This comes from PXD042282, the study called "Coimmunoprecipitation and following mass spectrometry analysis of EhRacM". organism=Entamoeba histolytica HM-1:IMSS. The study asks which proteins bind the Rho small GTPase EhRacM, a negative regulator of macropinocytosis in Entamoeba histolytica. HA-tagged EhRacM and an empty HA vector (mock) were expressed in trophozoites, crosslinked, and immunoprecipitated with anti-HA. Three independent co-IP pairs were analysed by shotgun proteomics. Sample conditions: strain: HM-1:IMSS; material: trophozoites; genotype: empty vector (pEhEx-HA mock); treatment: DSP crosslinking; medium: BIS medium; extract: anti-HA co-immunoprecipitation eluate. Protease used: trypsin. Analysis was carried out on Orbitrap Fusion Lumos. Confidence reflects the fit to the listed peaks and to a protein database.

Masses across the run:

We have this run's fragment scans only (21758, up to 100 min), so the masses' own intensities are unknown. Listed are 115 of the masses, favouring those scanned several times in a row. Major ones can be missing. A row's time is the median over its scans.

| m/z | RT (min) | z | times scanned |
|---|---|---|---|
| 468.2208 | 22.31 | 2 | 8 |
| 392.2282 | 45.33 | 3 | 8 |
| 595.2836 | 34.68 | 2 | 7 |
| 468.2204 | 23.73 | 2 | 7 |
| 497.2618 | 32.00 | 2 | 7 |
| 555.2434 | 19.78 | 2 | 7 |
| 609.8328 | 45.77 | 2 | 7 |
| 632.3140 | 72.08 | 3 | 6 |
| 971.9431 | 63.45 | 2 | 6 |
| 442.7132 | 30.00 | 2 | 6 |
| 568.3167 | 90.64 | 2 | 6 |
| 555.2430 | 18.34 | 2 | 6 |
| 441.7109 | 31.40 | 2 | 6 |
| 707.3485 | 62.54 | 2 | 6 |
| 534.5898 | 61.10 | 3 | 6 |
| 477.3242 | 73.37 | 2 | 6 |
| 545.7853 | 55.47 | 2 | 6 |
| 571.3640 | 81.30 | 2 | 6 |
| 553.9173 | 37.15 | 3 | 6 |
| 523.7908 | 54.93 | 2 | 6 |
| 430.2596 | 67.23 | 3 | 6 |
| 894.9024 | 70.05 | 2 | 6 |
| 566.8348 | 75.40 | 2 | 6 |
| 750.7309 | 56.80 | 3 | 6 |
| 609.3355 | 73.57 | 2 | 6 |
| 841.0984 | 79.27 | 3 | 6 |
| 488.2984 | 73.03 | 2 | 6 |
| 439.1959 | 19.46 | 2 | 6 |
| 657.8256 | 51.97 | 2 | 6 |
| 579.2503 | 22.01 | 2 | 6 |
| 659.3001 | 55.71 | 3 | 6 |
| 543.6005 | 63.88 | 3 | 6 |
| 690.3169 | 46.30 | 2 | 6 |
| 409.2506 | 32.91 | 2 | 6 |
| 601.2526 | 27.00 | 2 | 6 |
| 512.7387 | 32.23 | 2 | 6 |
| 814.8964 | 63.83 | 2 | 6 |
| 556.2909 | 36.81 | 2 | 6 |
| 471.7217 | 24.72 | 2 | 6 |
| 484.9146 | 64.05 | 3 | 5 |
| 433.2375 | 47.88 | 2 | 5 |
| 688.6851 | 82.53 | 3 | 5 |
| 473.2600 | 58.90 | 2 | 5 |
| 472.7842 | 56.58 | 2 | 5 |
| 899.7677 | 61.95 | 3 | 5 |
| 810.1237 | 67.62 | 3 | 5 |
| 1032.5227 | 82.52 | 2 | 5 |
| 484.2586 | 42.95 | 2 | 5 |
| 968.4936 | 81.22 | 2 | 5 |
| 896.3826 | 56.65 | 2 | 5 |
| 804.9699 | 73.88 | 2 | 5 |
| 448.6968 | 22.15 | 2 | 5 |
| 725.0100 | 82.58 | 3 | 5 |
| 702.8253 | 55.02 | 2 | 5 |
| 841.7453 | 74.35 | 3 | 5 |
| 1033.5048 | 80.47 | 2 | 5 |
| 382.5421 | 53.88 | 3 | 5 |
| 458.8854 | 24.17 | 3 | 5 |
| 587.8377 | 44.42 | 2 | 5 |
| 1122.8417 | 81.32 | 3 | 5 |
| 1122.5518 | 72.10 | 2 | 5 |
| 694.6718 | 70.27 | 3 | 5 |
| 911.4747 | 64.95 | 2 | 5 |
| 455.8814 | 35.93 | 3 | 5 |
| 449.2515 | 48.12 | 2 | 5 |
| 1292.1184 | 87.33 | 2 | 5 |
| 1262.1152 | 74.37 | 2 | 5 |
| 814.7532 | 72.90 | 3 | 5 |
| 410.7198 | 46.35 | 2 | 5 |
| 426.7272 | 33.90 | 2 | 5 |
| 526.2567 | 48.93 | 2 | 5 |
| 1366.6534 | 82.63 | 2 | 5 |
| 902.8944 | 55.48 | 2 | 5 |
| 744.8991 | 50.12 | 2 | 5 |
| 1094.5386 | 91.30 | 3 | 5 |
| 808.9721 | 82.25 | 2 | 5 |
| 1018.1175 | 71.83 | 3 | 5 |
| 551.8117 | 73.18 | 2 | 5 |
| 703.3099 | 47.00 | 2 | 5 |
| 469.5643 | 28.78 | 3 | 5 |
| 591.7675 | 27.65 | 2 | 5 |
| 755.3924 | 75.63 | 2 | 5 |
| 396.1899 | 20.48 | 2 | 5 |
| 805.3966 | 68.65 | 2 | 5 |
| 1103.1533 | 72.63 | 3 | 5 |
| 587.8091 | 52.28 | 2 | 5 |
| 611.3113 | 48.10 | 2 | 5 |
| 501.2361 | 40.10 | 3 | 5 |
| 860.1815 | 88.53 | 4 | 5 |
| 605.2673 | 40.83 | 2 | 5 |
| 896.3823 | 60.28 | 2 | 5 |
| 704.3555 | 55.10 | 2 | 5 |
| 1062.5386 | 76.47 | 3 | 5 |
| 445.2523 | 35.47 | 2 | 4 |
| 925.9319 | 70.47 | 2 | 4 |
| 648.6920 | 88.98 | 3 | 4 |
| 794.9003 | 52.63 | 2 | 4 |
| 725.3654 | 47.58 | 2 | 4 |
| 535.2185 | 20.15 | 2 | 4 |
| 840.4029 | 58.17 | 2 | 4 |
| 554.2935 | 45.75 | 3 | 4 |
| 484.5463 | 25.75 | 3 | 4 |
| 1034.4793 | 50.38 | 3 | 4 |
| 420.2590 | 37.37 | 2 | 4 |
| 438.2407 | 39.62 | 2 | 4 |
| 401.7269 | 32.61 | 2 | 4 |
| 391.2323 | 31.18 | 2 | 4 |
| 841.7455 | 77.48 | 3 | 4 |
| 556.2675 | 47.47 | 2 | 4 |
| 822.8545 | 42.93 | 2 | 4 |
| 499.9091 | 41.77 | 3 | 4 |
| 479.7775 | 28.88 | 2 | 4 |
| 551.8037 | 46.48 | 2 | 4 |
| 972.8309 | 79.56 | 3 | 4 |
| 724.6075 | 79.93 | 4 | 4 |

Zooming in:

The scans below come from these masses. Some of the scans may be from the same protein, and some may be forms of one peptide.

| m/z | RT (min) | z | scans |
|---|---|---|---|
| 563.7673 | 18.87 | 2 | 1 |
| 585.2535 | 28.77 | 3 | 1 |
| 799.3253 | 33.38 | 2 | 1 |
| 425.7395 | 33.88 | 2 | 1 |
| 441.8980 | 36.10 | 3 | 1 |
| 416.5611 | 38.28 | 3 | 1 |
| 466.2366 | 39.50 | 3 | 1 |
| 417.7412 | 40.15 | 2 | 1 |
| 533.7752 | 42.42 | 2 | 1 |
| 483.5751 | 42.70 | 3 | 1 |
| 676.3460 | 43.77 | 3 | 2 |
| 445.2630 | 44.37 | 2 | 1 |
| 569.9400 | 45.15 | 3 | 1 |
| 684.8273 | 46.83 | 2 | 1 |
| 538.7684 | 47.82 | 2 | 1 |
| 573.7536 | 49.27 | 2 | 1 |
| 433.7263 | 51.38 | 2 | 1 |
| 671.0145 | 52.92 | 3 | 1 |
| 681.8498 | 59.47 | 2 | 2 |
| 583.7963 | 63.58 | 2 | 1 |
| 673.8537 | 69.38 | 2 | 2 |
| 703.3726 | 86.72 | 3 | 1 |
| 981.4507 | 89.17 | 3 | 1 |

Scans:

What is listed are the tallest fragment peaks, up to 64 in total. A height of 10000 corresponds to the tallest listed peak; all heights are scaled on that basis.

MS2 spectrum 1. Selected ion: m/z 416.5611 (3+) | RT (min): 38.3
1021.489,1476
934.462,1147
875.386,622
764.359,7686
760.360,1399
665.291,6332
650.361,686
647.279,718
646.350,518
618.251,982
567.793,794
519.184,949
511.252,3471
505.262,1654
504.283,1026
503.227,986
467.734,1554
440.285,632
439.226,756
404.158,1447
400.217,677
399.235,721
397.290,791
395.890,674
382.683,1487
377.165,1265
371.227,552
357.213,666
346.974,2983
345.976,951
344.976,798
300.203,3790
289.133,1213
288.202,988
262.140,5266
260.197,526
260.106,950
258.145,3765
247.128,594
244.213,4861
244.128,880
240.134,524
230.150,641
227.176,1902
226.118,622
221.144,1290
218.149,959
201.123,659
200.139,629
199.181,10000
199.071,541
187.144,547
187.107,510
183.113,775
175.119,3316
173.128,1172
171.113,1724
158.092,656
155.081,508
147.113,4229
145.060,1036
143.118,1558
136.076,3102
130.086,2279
Best match: LISGIVC(+57.02)KDDK (99%)
Annotation: y1-NH3 130.086, internal-GI-CO 143.118, internal-SG 145.060, y1 147.113, internal-GI 171.113, internal-IS-CO 173.128, internal-IS-H2O 183.113, a2 199.181, internal-IS 201.123, b2 227.176, internal-ISG-H2O 240.134, y2-H2O 244.128, internal-ISG 258.145, internal-VC(+57.02) 260.106, y2 262.140, internal-C(+57.02)K 289.133, internal-SGIV 357.213, b4 371.227, y3 377.165, y6²⁺ 382.683, internal-C(+57.02)KD 404.158, y7²⁺ 439.226, y8²⁺ 467.734, internal-VC(+57.02)KD 503.227, y4 505.262, y9²⁺ 511.252, internal-C(+57.02)KDD 519.184, y10²⁺ 567.793, y5-H2O 647.279, y5 665.291, y6 764.359, y8 934.462, y9 1021.489

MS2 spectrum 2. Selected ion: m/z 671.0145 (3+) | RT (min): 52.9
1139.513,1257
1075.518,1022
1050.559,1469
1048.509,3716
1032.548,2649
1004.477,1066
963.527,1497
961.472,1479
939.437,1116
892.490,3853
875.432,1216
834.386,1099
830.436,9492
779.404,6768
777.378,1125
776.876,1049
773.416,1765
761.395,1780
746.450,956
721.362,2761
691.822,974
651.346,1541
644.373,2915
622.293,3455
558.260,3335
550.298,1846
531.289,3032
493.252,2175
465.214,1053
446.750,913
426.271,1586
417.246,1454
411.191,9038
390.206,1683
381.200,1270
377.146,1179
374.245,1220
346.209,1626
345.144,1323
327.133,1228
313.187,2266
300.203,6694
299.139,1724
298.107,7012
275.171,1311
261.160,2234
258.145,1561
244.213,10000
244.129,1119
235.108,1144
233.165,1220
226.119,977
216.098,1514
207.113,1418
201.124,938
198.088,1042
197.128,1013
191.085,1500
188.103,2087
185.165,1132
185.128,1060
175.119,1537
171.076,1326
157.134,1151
Best match: IVEHATQLASMGELNAAQK (99%)
Annotation: a2 185.165, y2-NH3 258.145, y2 275.171, internal-QLA 313.187, y3 346.209, b7-H2O²⁺ 381.200, b7²⁺ 390.206, y4 417.246, b8²⁺ 446.750, y5 531.289, b5 550.298, y6 644.373, b6 651.346, b7-H2O 761.395, y7 773.416, b7 779.404, y8 830.436, b8 892.490, y9 961.472, b9 963.527, b10-H2O 1032.548, y10 1048.509, b10 1050.559

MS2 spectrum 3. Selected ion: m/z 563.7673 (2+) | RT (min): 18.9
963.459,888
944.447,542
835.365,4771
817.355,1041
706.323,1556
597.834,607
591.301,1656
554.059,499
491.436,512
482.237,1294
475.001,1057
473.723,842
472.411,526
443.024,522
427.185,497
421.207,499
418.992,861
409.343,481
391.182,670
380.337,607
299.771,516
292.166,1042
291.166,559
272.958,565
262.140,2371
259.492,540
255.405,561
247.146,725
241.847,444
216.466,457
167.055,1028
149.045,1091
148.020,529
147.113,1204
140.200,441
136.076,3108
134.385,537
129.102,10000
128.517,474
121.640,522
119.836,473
Best match: YKEDTVEDK (99%)
Annotation: y1-H2O 129.102, imm. Y 136.076, y1 147.113, y2 262.140, b2 292.166, y3 391.182, b3 421.207, y8-NH3²⁺ 473.723, y8²⁺ 482.237, y5 591.301, y6 706.323, y7-H2O 817.355, y7 835.365, y8 963.459

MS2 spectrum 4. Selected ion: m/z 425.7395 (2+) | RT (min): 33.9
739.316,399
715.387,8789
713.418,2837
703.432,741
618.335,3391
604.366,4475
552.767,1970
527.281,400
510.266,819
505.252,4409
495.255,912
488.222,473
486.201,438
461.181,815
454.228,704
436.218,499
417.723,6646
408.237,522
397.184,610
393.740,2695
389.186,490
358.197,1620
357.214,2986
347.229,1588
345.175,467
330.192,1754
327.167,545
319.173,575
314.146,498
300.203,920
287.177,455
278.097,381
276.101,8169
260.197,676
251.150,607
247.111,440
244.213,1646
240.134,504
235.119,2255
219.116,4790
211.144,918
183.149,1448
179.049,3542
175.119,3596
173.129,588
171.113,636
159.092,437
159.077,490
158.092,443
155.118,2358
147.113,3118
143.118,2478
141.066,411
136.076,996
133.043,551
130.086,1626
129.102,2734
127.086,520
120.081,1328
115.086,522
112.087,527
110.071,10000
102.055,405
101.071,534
Best match: M(+15.99)VGTVSIK (99%)
Annotation: y1-H2O 129.102, y1-NH3 130.086, y1 147.113, a2 219.116, b3-CH4SO 240.134, b2 247.111, y2 260.197, y3 347.229, precursor-CH4SO²⁺ 393.740, b6-CH4SO 527.281, y6 604.366, y7 703.432
Another precursor seems to contribute: HPLWGSR (2+, m/z 426.73): y1 175.119, b2 235.119, y3 319.173, y4 505.252, y5 618.335, y6 715.387

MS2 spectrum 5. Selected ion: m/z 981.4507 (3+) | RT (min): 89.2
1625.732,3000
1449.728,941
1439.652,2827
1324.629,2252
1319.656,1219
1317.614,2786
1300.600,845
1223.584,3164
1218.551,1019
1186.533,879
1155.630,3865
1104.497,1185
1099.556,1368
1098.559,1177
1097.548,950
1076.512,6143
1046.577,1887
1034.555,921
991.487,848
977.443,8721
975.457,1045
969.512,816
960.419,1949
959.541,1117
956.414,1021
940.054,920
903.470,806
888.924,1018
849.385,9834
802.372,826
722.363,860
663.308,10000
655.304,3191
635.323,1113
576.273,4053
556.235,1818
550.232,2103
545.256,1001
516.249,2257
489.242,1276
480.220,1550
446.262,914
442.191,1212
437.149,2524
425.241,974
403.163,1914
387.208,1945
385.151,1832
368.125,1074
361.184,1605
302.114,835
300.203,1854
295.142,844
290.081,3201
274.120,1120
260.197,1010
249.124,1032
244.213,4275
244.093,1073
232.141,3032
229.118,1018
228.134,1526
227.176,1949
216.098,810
Best match: IIC(+57.02)EFPSQENVWDTFVQWSSQEGR (99%)
Annotation: internal-SQ 216.098, b2 227.176, internal-VQ 228.134, y2 232.141, internal-EN 244.093, internal-TF 249.124, internal-IC(+57.02) 274.120, internal-C(+57.02)E 290.081, internal-WD 302.114, y3 361.184, internal-IC(+57.02)E-H2O 385.151, b3 387.208, internal-IC(+57.02)E 403.163, internal-C(+57.02)EF 437.149, internal-PSQE 442.191, y8-H2O²⁺ 480.220, y4 489.242, b4 516.249, internal-IC(+57.02)EF 550.232, internal-PSQEN 556.235, y5 576.273, internal-PSQENV 655.304, y7 849.385, y8-NH3 960.419, b8 975.457, y8 977.443, y9 1076.512, b9 1104.497, b10 1218.551, y10 1223.584, b11 1317.614, y11 1324.629, y12 1439.652, y13 1625.732

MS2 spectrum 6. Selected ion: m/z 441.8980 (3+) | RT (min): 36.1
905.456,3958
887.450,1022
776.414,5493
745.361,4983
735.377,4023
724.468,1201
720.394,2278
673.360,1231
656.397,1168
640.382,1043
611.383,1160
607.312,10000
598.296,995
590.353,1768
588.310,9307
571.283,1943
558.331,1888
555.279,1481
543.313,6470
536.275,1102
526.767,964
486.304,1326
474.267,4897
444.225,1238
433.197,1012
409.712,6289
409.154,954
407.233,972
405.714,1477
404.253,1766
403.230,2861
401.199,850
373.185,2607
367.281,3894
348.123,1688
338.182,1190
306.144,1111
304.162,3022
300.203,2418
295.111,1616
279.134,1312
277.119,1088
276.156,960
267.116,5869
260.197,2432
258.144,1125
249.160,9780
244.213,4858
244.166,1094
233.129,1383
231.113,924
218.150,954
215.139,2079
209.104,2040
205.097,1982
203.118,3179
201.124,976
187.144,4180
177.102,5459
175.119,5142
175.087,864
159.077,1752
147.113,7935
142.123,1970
Best match: ITGFEGESVKEK (99%)
Annotation: y1 147.113, a2 187.144, b2 215.139, a3 244.166, y2-H2O 258.144, y2 276.156, internal-TGF 306.144, y3 404.253, y8-H2O²⁺ 444.225, y9²⁺ 526.767, y10²⁺ 555.279, y5 590.353, y7 776.414, y8-H2O 887.450, y8 905.456
Another precursor seems to contribute: M(+15.99)FNAVER (2+, m/z 441.71): y1 175.119, b2 295.111, y2 304.162, y3 403.230, b3 409.154, y4 474.267, y5 588.310, y6 735.377

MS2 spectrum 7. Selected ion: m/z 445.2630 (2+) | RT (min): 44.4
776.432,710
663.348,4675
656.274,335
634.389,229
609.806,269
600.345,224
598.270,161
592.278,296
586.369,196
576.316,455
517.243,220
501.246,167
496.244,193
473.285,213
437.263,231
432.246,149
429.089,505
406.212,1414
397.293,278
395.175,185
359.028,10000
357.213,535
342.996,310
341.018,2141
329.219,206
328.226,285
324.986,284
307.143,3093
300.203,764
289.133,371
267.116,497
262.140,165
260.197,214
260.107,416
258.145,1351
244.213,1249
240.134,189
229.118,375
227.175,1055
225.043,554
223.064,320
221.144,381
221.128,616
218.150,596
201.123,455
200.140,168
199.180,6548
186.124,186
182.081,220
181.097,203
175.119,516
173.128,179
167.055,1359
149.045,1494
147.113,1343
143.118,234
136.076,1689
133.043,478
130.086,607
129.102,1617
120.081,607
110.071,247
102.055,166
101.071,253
Against scan 1, this peptide measures about 358.15 Da lighter. Recurring here: scan 1's b2 and y1. Moved by the same mass: that scan's y5 to 307.143 (y2 here), y6 to 406.212 (y3 here), y8 to 576.316 (y5 here), y9 to 663.348 (y6 here).
Best match: LISGIVC(+57.02)K (99%)
Annotation: y1-H2O 129.102, y1-NH3 130.086, imm. C(cam) 133.043, y1 147.113, a2 199.180, b2 227.175, internal-ISG-H2O 240.134, internal-ISG 258.145, y2-H2O 289.133, y2 307.143, internal-SGIV 357.213, y3 406.212, y5 576.316, y6 663.348, y7 776.432

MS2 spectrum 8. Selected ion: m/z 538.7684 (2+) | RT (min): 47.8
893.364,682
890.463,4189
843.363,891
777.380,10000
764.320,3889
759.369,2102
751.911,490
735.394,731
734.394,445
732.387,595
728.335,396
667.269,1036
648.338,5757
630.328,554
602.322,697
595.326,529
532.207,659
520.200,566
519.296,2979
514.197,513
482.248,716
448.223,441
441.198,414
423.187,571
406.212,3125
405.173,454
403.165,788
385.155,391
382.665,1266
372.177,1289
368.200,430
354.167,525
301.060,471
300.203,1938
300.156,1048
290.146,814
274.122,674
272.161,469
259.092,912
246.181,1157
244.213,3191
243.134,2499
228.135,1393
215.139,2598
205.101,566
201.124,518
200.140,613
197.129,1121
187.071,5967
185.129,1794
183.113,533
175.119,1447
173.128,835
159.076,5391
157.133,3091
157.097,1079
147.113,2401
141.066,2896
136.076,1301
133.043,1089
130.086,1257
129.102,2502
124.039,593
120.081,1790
Best match: GEIEELC(+57.02)VK (99%)
Annotation: y1-H2O 129.102, y1-NH3 130.086, imm. C(cam) 133.043, y1 147.113, a2 159.076, b2 187.071, internal-EI-CO 215.139, internal-EI 243.134, y2 246.181, internal-EE 259.092, a3 272.161, internal-LC(+57.02) 274.122, b3 300.156, internal-EIE-H2O 354.167, internal-EIE 372.177, internal-ELC(+57.02)-H2O 385.155, internal-ELC(+57.02) 403.165, y3 406.212, y4 519.296, internal-EELC(+57.02) 532.207, y5-H2O 630.328, y5 648.338, y6-H2O 759.369, y6 777.380, y7 890.463
Another precursor seems to contribute: ALEPFDDDR (2+, m/z 539.25): y1 175.119, b2 185.129, y2 290.146, y3 405.173, y4 520.200, y5 667.269, y6 764.320, y7 893.364

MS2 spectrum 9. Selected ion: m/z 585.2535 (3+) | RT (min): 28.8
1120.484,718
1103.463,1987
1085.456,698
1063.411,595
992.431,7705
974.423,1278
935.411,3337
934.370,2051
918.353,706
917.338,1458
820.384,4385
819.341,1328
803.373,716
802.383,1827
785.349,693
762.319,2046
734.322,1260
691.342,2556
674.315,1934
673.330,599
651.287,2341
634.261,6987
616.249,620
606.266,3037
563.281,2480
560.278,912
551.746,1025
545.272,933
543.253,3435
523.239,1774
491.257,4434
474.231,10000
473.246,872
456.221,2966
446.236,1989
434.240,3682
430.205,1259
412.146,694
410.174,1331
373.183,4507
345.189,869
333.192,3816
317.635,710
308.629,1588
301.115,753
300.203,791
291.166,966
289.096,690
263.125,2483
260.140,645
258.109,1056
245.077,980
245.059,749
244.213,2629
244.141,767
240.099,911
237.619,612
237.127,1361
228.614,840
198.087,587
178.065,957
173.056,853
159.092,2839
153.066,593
Best match: RSETC(+57.02)QGDEQETWK (99%)
Annotation: imm. W 159.092, internal-GD 173.056, b4-H2O²⁺ 228.614, b4²⁺ 237.619, internal-EQ-H2O 240.099, b2 244.141, internal-DE 245.077, internal-EQ 258.109, internal-C(+57.02)Q 289.096, internal-QGD 301.115, b5-H2O²⁺ 308.629, b5²⁺ 317.635, y2 333.192, a3 345.189, b3 373.183, b7²⁺ 410.174, y3 434.240, a4 446.236, b4-H2O 456.221, b4 474.231, y4-H2O 545.272, y9-H2O²⁺ 551.746, y4 563.281, a5 606.266, b5-H2O 616.249, b5 634.261, y5-H2O 673.330, y5-NH3 674.315, y5 691.342, a6 734.322, b6 762.319, b7 819.341, y6 820.384, b8-NH3 917.338, b8 934.370, y7 935.411, y8-H2O 974.423, y8 992.431, b9 1063.411, y9-NH3 1103.463, y9 1120.484

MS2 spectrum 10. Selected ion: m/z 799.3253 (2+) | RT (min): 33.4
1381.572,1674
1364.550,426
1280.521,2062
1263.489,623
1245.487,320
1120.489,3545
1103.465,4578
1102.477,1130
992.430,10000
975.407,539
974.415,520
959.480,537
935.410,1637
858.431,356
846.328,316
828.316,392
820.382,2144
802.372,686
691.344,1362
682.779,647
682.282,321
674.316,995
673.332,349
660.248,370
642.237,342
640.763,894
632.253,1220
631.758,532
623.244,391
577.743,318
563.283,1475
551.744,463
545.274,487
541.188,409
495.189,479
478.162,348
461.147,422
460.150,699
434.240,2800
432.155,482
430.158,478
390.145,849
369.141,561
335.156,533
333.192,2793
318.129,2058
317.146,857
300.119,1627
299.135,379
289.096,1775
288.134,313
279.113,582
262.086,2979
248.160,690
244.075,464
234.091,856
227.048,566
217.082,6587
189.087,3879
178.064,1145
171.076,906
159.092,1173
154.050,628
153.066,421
Against scan 9, the neutral mass is about 156.10 Da lighter. Shared peaks include scan 9's y2, y3, y4, y5, y6, y7, y8 and y9. Shifted by that mass: scan 9's b3 to 217.082 (b2 here), b4 to 318.129 (b3 here), b5 to 478.162 (b4 here).
Best match: SETC(+57.02)QGDEQETWK (99%)
Annotation: imm. W 159.092, a2 189.087, b2 217.082, internal-TC(+57.02)-CO 234.091, internal-TC(+57.02)-H2O 244.075, internal-TC(+57.02) 262.086, internal-TW 288.134, internal-C(+57.02)Q 289.096, b3-H2O 300.119, b3 318.129, y2 333.192, internal-TC(+57.02)Q 390.145, internal-QGDE 430.158, y3 434.240, b4-H2O 460.150, internal-C(+57.02)QGD 461.147, b4 478.162, y4-H2O 545.274, y9-H2O²⁺ 551.744, y4 563.283, y10-H2O²⁺ 631.758, y10-NH3²⁺ 632.253, y10²⁺ 640.763, y5-H2O 673.332, y5-NH3 674.316, y11-H2O²⁺ 682.282, y11-NH3²⁺ 682.779, y5 691.344, y6-H2O 802.372, y6 820.382, y7 935.410, y8-H2O 974.415, y8-NH3 975.407, y8 992.430, y9-H2O 1102.477, y9-NH3 1103.465, y9 1120.489, y10-NH3 1263.489, y10 1280.521, y11-NH3 1364.550, y11 1381.572

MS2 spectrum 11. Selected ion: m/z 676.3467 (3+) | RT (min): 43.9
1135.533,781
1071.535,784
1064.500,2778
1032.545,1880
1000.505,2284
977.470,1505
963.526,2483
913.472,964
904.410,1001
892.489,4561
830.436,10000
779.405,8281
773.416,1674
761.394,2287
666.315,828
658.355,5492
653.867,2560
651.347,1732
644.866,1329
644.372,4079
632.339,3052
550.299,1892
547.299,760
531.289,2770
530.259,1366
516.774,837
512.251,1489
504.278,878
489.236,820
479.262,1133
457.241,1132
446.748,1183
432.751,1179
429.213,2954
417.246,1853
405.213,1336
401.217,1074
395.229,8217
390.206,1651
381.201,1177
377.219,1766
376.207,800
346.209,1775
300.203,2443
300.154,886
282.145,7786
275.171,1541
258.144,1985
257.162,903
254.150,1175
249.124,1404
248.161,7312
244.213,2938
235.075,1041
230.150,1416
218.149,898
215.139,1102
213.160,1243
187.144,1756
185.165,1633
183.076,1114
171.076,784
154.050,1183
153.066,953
Against scan 2, the neutral mass is about 16.00 Da heavier. Recurring here: that scan's b9, y2, y3, y4, y5, y6, y7 and y8. Shifted by that mass: that scan's y9 to 977.470, y10 to 1064.500.
Best match: IVEHATQLASM(+15.99)GELNAAQK (99%)
Annotation: a2 185.165, b2 213.160, internal-SM(+15.99) 235.075, y2-H2O 257.162, y2-NH3 258.144, y2 275.171, internal-GEL-H2O 282.145, internal-GEL 300.154, y3 346.209, b7-H2O²⁺ 381.201, b7²⁺ 390.206, y4 417.246, b8²⁺ 446.748, y9-CH4SO²⁺ 457.241, b4 479.262, y9²⁺ 489.236, b10-H2O²⁺ 516.774, y5 531.289, b5 550.299, y6 644.372, b6 651.347, b7-H2O 761.394, y7 773.416, b7 779.405, y8 830.436, b8 892.489, y9-CH4SO 913.472, b9 963.526, y9 977.470, y10-CH4SO 1000.505, b10-H2O 1032.545, y10 1064.500, y11 1135.533

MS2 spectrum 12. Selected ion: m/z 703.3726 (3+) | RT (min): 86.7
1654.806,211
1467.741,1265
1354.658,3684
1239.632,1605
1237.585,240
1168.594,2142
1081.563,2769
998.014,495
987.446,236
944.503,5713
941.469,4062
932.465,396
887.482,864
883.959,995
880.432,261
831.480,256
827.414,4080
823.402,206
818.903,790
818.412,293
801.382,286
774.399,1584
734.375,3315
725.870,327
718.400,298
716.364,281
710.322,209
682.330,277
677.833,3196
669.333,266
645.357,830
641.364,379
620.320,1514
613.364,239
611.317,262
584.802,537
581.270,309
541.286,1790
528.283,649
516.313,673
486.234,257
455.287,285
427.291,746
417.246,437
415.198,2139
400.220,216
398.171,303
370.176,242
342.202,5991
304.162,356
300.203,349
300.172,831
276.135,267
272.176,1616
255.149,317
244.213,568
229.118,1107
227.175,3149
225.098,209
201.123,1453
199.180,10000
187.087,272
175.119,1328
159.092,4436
Best match: LIDIWIDASHGIEEVIER (99%)
Annotation: imm. W 159.092, y1 175.119, a2 199.180, internal-ID-CO 201.123, internal-SH 225.098, b2 227.175, internal-ID 229.118, internal-IW-CO 272.176, internal-IW 300.172, y2 304.162, b3 342.202, y3-NH3 400.220, internal-DIW 415.198, y3 417.246, a4 427.291, b4 455.287, internal-WIDA 486.234, y4 516.313, internal-IDIW 528.283, y9²⁺ 541.286, y10²⁺ 584.802, b11²⁺ 611.317, y11²⁺ 620.320, b5 641.364, y5 645.357, y12²⁺ 677.833, y13²⁺ 734.375, y6 774.399, y14-H2O²⁺ 818.412, y14-NH3²⁺ 818.903, y14²⁺ 827.414, y15²⁺ 883.959, y7 887.482, y16-H2O²⁺ 932.465, y16²⁺ 941.469, y8 944.503, y17²⁺ 998.014, y9 1081.563, y10 1168.594, y11 1239.632, y12 1354.658, y13 1467.741

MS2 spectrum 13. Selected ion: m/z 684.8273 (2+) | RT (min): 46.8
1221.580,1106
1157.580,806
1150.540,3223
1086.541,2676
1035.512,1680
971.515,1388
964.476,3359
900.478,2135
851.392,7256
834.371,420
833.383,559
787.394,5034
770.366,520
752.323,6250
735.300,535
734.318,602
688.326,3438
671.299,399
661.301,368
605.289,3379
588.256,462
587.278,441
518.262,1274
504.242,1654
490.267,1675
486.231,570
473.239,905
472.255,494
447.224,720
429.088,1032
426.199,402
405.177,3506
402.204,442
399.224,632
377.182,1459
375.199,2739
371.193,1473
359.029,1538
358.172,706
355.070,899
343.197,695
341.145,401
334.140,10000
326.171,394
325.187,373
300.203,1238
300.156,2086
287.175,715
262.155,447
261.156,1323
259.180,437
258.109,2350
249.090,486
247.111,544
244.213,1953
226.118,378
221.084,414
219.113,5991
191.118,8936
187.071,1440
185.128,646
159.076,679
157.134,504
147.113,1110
Best match: FADALVM(+15.99)TENNK (99%)
Annotation: y1 147.113, internal-AL-CO 157.134, internal-AD-CO 159.076, internal-AL 185.128, internal-AD 187.071, a2 191.118, b2 219.113, internal-VM(+15.99) 247.111, internal-M(+15.99)T 249.090, internal-ADA 258.109, y2 261.156, internal-DAL 300.156, b3 334.140, y3-NH3 358.172, internal-ADAL 371.193, y3 375.199, a4 377.182, internal-DALV 399.224, b4 405.177, y7²⁺ 426.199, y4-H2O 486.231, a5 490.267, y4 504.242, b5 518.262, y5-H2O 587.278, y5 605.289, y6-CH4SO 688.326, y6-H2O 734.318, y6-NH3 735.300, y6 752.323, y7-CH4SO 787.394, y7-H2O 833.383, y7-NH3 834.371, y7 851.392, y8-CH4SO 900.478, y8 964.476, y9-CH4SO 971.515, y9 1035.512, y10-CH4SO 1086.541, y10 1150.540, y11-CH4SO 1157.580, y11 1221.580

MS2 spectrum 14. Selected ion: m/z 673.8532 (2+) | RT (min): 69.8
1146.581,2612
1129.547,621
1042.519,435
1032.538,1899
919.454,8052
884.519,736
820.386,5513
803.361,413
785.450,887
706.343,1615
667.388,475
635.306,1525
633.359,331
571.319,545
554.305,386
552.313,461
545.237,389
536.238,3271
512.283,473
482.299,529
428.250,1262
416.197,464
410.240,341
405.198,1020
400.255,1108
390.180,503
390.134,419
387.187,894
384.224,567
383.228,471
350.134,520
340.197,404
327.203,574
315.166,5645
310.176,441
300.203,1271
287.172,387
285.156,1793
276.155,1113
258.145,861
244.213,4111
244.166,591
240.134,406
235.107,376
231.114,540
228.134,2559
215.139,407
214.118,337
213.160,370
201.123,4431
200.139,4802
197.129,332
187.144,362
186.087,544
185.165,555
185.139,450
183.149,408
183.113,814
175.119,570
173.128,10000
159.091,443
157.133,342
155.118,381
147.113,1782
Best match: SLNIVNAVMEEK (99%)
Annotation: y1 147.113, a2 173.128, b2-H2O 183.113, internal-IV-CO 185.165, internal-NA 186.087, internal-LN-CO 200.139, b2 201.123, internal-IV 213.160, internal-VN 214.118, internal-LN 228.134, internal-VM 231.114, y2-H2O 258.145, y2 276.155, internal-VNA 285.156, a3 287.172, b3 315.166, internal-NIV 327.203, internal-VNAV 384.224, y3-H2O 387.187, internal-MEE 390.134, a4 400.255, y3 405.198, b4-H2O 410.240, internal-NAVM 416.197, b4 428.250, y4 536.238, y5 635.306, y6 706.343, y7-NH3 803.361, y7 820.386, y8 919.454, y9 1032.538, y10-NH3 1129.547, y10 1146.581
Another precursor seems to contribute: FSDIVTIGEIPR (2+, m/z 673.87): y1 175.119, b2 235.107, b3 350.134, y5 571.319, y7 785.450, y8 884.519

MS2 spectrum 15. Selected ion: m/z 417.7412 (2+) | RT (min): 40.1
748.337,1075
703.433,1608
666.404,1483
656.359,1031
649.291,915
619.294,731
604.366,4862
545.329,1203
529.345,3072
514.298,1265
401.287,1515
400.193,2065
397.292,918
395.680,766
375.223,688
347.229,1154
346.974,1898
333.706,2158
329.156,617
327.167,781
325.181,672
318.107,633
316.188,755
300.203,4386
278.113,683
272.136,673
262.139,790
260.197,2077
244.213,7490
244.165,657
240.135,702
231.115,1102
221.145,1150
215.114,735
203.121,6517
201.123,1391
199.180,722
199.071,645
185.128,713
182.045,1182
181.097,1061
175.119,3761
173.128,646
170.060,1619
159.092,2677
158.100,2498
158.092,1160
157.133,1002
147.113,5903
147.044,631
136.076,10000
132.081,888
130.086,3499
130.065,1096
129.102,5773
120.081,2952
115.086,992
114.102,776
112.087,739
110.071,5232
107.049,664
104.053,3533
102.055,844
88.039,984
Against scan 4, this peptide measures about 16.00 Da lighter. Recurring here: scan 4's y1, y2, y3, y6 and y7. Moved by the same mass: scan 4's b2 to 231.115.
Best match: MVGTVSIK (99%)
Annotation: imm. M 104.053, y1-H2O 129.102, y1-NH3 130.086, y1 147.113, a2 203.121, b2 231.115, y2 260.197, y3 347.229, y6 604.366, y7 703.433

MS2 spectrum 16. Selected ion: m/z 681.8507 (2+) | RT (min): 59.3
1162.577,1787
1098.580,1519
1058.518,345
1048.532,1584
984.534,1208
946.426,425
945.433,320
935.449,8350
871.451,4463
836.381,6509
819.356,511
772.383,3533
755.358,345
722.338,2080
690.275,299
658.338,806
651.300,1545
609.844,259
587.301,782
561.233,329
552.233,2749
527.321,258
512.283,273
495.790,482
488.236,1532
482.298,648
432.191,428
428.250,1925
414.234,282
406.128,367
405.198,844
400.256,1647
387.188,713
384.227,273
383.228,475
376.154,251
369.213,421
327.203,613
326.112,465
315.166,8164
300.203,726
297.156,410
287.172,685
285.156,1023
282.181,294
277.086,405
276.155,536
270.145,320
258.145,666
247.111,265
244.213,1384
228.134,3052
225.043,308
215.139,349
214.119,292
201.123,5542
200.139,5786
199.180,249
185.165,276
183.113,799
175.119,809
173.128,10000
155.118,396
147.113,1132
Relative to scan 14, this peptide measures about 15.99 Da heavier. Recurring here: scan 14's b2, b3, b4, y1, y2 and y3. Moved by the same mass: that scan's y4 to 552.233, y5 to 651.300, y6 to 722.338, y7 to 836.381, y8 to 935.449.
Best match: SLNIVNAVM(+15.99)EEK (99%)
Annotation: y1 147.113, a2 173.128, b2-H2O 183.113, internal-LN-CO 200.139, b2 201.123, internal-VN 214.119, internal-LN 228.134, internal-VM(+15.99) 247.111, y2-H2O 258.145, y2 276.155, internal-M(+15.99)E 277.086, internal-VNA 285.156, a3 287.172, b3-H2O 297.156, b3 315.166, internal-NIV 327.203, internal-VM(+15.99)E 376.154, internal-VNAV 384.227, y3-H2O 387.188, a4 400.256, y3 405.198, internal-M(+15.99)EE 406.128, b4 428.250, internal-NAVM(+15.99) 432.191, y4-CH4SO 488.236, b5 527.321, y4 552.233, y5-CH4SO 587.301, y5 651.300, y6-CH4SO 658.338, y6 722.338, y7-CH4SO 772.383, y7-NH3 819.356, y7 836.381, y8-CH4SO 871.451, y8 935.449, y9-CH4SO 984.534, y9 1048.532, y10-CH4SO 1098.580, y10 1162.577

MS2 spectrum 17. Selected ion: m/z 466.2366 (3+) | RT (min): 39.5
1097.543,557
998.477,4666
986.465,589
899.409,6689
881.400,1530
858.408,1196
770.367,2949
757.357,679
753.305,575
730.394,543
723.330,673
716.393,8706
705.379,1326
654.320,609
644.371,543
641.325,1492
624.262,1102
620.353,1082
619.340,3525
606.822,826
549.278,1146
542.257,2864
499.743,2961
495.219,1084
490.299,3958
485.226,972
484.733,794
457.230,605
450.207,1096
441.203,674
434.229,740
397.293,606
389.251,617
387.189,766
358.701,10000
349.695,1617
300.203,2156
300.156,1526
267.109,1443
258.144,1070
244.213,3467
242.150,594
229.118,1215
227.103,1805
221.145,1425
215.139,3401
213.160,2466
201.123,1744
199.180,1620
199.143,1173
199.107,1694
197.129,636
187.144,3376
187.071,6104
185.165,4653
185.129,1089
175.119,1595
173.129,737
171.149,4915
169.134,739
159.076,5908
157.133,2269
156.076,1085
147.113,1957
Best match: GEIVVEEVHEEK (99%)
Annotation: y1 147.113, a2 159.076, b2 187.071, y2-H2O 258.144, b3 300.156, y3-H2O 387.189, y7-H2O²⁺ 441.203, y7²⁺ 450.207, internal-VVEE 457.230, internal-EEVH 495.219, y8²⁺ 499.743, y4 542.257, y9²⁺ 549.278, y5 641.325, y6 770.367, y7-H2O 881.400, y7 899.409, y8 998.477, y9 1097.543

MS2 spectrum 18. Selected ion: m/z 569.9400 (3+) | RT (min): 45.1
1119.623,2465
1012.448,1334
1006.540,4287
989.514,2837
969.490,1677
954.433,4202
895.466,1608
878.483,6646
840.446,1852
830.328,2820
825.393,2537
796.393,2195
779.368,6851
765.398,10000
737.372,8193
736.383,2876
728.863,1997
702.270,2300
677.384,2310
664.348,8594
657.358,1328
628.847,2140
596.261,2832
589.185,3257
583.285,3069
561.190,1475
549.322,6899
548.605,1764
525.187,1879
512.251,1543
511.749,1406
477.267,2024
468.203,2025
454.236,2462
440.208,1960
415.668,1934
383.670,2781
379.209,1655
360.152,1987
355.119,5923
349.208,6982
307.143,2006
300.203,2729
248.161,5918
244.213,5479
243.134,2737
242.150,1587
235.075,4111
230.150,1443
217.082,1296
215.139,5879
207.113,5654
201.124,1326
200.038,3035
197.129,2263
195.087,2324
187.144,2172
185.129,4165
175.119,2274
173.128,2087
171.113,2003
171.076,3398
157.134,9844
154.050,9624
Best match: SM(+15.99)C(+57.02)GHIQLTDSITTK (99%)
Annotation: b2-CH4SO 171.076, y2-H2O 230.150, b2 235.075, y2 248.161, y3 349.208, internal-C(+57.02)GH 355.119, internal-HIQ 379.209, b7²⁺ 415.668, internal-C(+57.02)GHI 468.203, b5-CH4SO 525.187, precursor-CH4SO³⁺ 548.605, y5 549.322, a5 561.190, b5 589.185, y11²⁺ 628.847, y12²⁺ 657.358, y6 664.348, b6 702.270, y13-NH3²⁺ 728.863, y13²⁺ 737.372, y7 765.398, b7 830.328, y8 878.483, y9-NH3 989.514, y9 1006.540, y10 1119.623

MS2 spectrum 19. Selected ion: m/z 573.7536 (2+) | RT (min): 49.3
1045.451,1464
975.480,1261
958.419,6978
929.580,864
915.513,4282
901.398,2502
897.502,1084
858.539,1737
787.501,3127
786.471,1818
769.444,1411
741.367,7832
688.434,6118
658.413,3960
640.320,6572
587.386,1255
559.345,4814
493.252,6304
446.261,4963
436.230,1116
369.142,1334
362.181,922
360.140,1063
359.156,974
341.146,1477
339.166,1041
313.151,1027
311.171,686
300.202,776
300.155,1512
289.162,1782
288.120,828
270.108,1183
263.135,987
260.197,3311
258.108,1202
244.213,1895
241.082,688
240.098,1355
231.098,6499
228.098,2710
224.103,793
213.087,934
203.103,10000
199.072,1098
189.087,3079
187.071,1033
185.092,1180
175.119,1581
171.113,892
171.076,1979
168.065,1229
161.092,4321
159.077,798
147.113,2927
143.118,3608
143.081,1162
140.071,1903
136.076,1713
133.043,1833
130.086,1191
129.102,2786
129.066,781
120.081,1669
Best match: TSGC(+57.02)TFGFGGR (99%)
Annotation: imm. F 120.081, imm. C(cam) 133.043, a2 161.092, b2-H2O 171.076, y1 175.119, b2 189.087, b3-H2O 228.098, y3 289.162, y7-H2O²⁺ 362.181, y4 436.230, y5 493.252, y6 640.320, y7 741.367, y8 901.398, y9 958.419, y10 1045.451
Another precursor seems to contribute: TEEQVIGELK (2+, m/z 573.31): y1 147.113, b2 231.098, y2 260.197, b3 360.140, y4 446.261, y5 559.345, y6 658.413, y7 786.471, y8 915.513

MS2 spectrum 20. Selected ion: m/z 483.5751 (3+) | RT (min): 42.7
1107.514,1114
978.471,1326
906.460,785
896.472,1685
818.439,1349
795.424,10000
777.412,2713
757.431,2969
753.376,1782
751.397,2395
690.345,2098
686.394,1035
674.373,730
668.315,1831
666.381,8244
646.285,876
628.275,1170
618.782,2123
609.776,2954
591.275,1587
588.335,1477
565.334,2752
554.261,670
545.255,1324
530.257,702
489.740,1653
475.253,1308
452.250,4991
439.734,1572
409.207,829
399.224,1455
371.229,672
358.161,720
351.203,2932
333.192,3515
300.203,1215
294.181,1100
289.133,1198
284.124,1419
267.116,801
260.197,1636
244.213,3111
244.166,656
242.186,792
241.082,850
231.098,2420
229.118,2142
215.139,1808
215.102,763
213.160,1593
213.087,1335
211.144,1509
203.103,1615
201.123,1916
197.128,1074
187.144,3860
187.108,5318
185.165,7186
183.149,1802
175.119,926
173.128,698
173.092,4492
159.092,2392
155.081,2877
Best match: IVEEC(+57.02)KVEEWK (99%)
Annotation: imm. W 159.092, a2 185.165, b2 213.160, y2 333.192, internal-VEE 358.161, y7²⁺ 489.740, y8-H2O²⁺ 545.255, y8²⁺ 554.261, y4 591.275, y9-H2O²⁺ 609.776, y9²⁺ 618.782, y10²⁺ 668.315, y5 690.345, y6 818.439, y7 978.471, y8 1107.514
Another precursor seems to contribute: ATETITGFK (2+, m/z 484.26): b2 173.092, y2 294.181, y3 351.203, y4 452.250, y5 565.334, y6 666.381, y7 795.424, y8 896.472

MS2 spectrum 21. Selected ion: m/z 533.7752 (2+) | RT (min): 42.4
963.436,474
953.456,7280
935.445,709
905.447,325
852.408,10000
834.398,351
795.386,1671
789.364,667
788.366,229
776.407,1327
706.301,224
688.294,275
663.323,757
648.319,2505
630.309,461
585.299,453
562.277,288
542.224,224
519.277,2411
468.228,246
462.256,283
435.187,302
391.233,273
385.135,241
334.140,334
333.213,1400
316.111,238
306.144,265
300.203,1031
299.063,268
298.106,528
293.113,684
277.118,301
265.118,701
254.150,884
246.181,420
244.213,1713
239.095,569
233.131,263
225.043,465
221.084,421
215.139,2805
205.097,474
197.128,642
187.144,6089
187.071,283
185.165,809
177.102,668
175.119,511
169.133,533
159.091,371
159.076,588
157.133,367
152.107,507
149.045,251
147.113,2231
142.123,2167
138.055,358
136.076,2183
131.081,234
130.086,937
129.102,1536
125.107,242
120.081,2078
Compared with scan 6, this peptide measures about 257.14 Da lighter. Shared peaks include scan 6's b2 and y1. Shifted by that mass: scan 6's y5 to 333.213 (y3 here), y7 to 519.277 (y5 here), y8 to 648.319 (y6 here).
Best match: ITGFEGESVK (99%)
Annotation: imm. F 120.081, y1-H2O 129.102, y1-NH3 130.086, internal-TG-CO 131.081, y1 147.113, internal-TG 159.076, internal-GF-CO 177.102, internal-EG 187.071, a2 187.144, b2-H2O 197.128, internal-GF 205.097, b2 215.139, y2 246.181, b3-H2O 254.150, internal-FE 277.118, internal-EGE-H2O 298.106, internal-TGF 306.144, internal-EGE 316.111, y3 333.213, internal-GFE 334.140, internal-TGFE 435.187, y4 462.256, y9-H2O²⁺ 468.228, y5 519.277, y6-H2O 630.309, y6 648.319, y7 795.386, y8-H2O 834.398, y8 852.408, y9-H2O 935.445, y9 953.456

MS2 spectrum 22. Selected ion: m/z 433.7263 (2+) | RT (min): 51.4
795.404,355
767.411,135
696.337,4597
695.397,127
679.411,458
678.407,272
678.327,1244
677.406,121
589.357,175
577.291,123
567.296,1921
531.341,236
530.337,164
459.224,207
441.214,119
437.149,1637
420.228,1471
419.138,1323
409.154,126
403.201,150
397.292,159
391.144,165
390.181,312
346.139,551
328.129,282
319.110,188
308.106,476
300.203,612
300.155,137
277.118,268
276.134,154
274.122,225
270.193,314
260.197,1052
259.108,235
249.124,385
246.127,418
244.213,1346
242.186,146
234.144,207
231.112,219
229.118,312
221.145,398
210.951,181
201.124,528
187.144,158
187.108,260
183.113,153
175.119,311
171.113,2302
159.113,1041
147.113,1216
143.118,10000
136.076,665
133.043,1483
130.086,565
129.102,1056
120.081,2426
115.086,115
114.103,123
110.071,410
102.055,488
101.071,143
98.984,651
Best match: AVEFC(+57.02)IK (99%)
Annotation: imm. E 102.055, imm. F 120.081, y1-H2O 129.102, y1-NH3 130.086, imm. C(cam) 133.043, a2 143.118, y1 147.113, b2 171.113, internal-VE-CO 201.124, internal-VE 229.118, y2-H2O 242.186, internal-C(+57.02)I-CO 246.127, internal-EF-CO 249.124, internal-EF-H2O 259.108, y2 260.197, internal-C(+57.02)I 274.122, internal-EF 277.118, b3 300.155, internal-FC(+57.02) 308.106, y3-NH3 403.201, internal-EFC(+57.02)-H2O 419.138, y3 420.228, internal-EFC(+57.02) 437.149, y4 567.296, y5-H2O 678.327, y5 696.337, y6 795.404

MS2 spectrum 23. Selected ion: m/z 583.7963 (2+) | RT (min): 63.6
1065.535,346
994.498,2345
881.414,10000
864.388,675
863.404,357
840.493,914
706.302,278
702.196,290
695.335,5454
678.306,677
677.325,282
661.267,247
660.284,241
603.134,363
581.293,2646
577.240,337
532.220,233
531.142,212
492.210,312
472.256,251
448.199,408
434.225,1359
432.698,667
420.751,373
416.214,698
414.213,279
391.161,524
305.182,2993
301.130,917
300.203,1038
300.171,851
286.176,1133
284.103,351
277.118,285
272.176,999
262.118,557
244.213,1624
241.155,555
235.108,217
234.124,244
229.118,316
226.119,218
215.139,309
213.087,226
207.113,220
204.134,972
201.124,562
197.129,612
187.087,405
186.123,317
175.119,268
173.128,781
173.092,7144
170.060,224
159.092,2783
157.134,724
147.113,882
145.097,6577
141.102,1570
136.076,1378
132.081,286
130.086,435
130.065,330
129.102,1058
Best match: TAIWNFETGK (99%)
Annotation: y1-H2O 129.102, y1-NH3 130.086, a2 145.097, y1 147.113, imm. W 159.092, b2 173.092, y2-H2O 186.123, y2 204.134, internal-NF-CO 234.124, internal-NF 262.118, internal-IW-CO 272.176, internal-FE 277.118, b3 286.176, internal-IW 300.171, internal-WN 301.130, y3 305.182, internal-NFE 391.161, internal-IWN 414.213, y4-H2O 416.214, y7-NH3²⁺ 432.698, y4 434.225, internal-WNF 448.199, b4 472.256, internal-NFET 492.210, internal-WNFE 577.240, y5 581.293, y6-H2O 677.325, y6-NH3 678.306, y6 695.335, y7-H2O 863.404, y7-NH3 864.388, y7 881.414, y8 994.498, y9 1065.535

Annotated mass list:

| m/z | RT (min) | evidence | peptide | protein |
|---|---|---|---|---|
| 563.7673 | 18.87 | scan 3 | YKEDTVEDK | WD domain containing protein (A0A8U0WQ03) |
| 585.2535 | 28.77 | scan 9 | RSETC(+57.02)QGDEQETWK | WD domain containing protein (A0A8U0WQ03) |
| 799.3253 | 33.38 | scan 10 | SETC(+57.02)QGDEQETWK | WD domain containing protein (A0A8U0WQ03) |
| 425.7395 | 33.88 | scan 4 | M(+15.99)VGTVSIK | WD domain containing protein (A0A8U0WQ03) |
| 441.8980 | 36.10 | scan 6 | ITGFEGESVKEK | WD domain containing protein (A0A8U0WQ03) |
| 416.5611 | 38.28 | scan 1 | LISGIVC(+57.02)KDDK | WD domain containing protein (A0A8U0WQ03) |
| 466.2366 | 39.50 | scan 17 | GEIVVEEVHEEK | WD domain containing protein (A0A8U0WQ03) |
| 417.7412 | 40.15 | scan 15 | MVGTVSIK | WD domain containing protein (A0A8U0WQ03) |
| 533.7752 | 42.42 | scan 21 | ITGFEGESVK | WD domain containing protein (A0A8U0WQ03) |
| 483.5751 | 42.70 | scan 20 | IVEEC(+57.02)KVEEWK | WD domain containing protein (A0A8U0WQ03) |
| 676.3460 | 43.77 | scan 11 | IVEHATQLASM(+15.99)GELNAAQK | WD domain containing protein (A0A8U0WQ03) |
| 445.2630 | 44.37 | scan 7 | LISGIVC(+57.02)K | WD domain containing protein (A0A8U0WQ03) |
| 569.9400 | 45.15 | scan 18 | SM(+15.99)C(+57.02)GHIQLTDSITTK | WD domain containing protein (A0A8U0WQ03) |
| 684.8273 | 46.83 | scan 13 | FADALVM(+15.99)TENNK | WD domain containing protein (A0A8U0WQ03) |
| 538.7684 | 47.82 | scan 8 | GEIEELC(+57.02)VK | WD domain containing protein (A0A8U0WQ03) |
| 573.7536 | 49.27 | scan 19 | TSGC(+57.02)TFGFGGR | WD domain containing protein (A0A8U0WQ03) |
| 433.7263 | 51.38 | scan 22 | AVEFC(+57.02)IK | WD domain containing protein (A0A8U0WQ03) |
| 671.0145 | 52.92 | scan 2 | IVEHATQLASMGELNAAQK | WD domain containing protein (A0A8U0WQ03) |
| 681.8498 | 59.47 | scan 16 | SLNIVNAVM(+15.99)EEK | WD domain containing protein (A0A8U0WQ03) |
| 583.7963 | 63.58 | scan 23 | TAIWNFETGK | WD domain containing protein (A0A8U0WQ03) |
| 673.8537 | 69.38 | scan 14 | SLNIVNAVMEEK | WD domain containing protein (A0A8U0WQ03) |
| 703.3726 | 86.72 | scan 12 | LIDIWIDASHGIEEVIER | WD domain containing protein (A0A8U0WQ03) |
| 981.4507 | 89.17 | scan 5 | IIC(+57.02)EFPSQENVWDTFVQWSSQEGR | WD domain containing protein (A0A8U0WQ03) |

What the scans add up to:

- Scans 1, 2, 3, 4, 5, 6, 7, 8, 9, 10, 11, 12, 13, 14, 15, 16, 17, 18, 19, 20, 21, 22 and 23: 20 peptides of WD domain containing protein (EHI_103410, A0A8U0WQ03). These scans cover residues 275-308, 338-348, 362-369, 374-407, 412-423, 476-496, 510-516, 520-531, 551-562, 566-576, 623-640 and 646-679 of its 998 residues.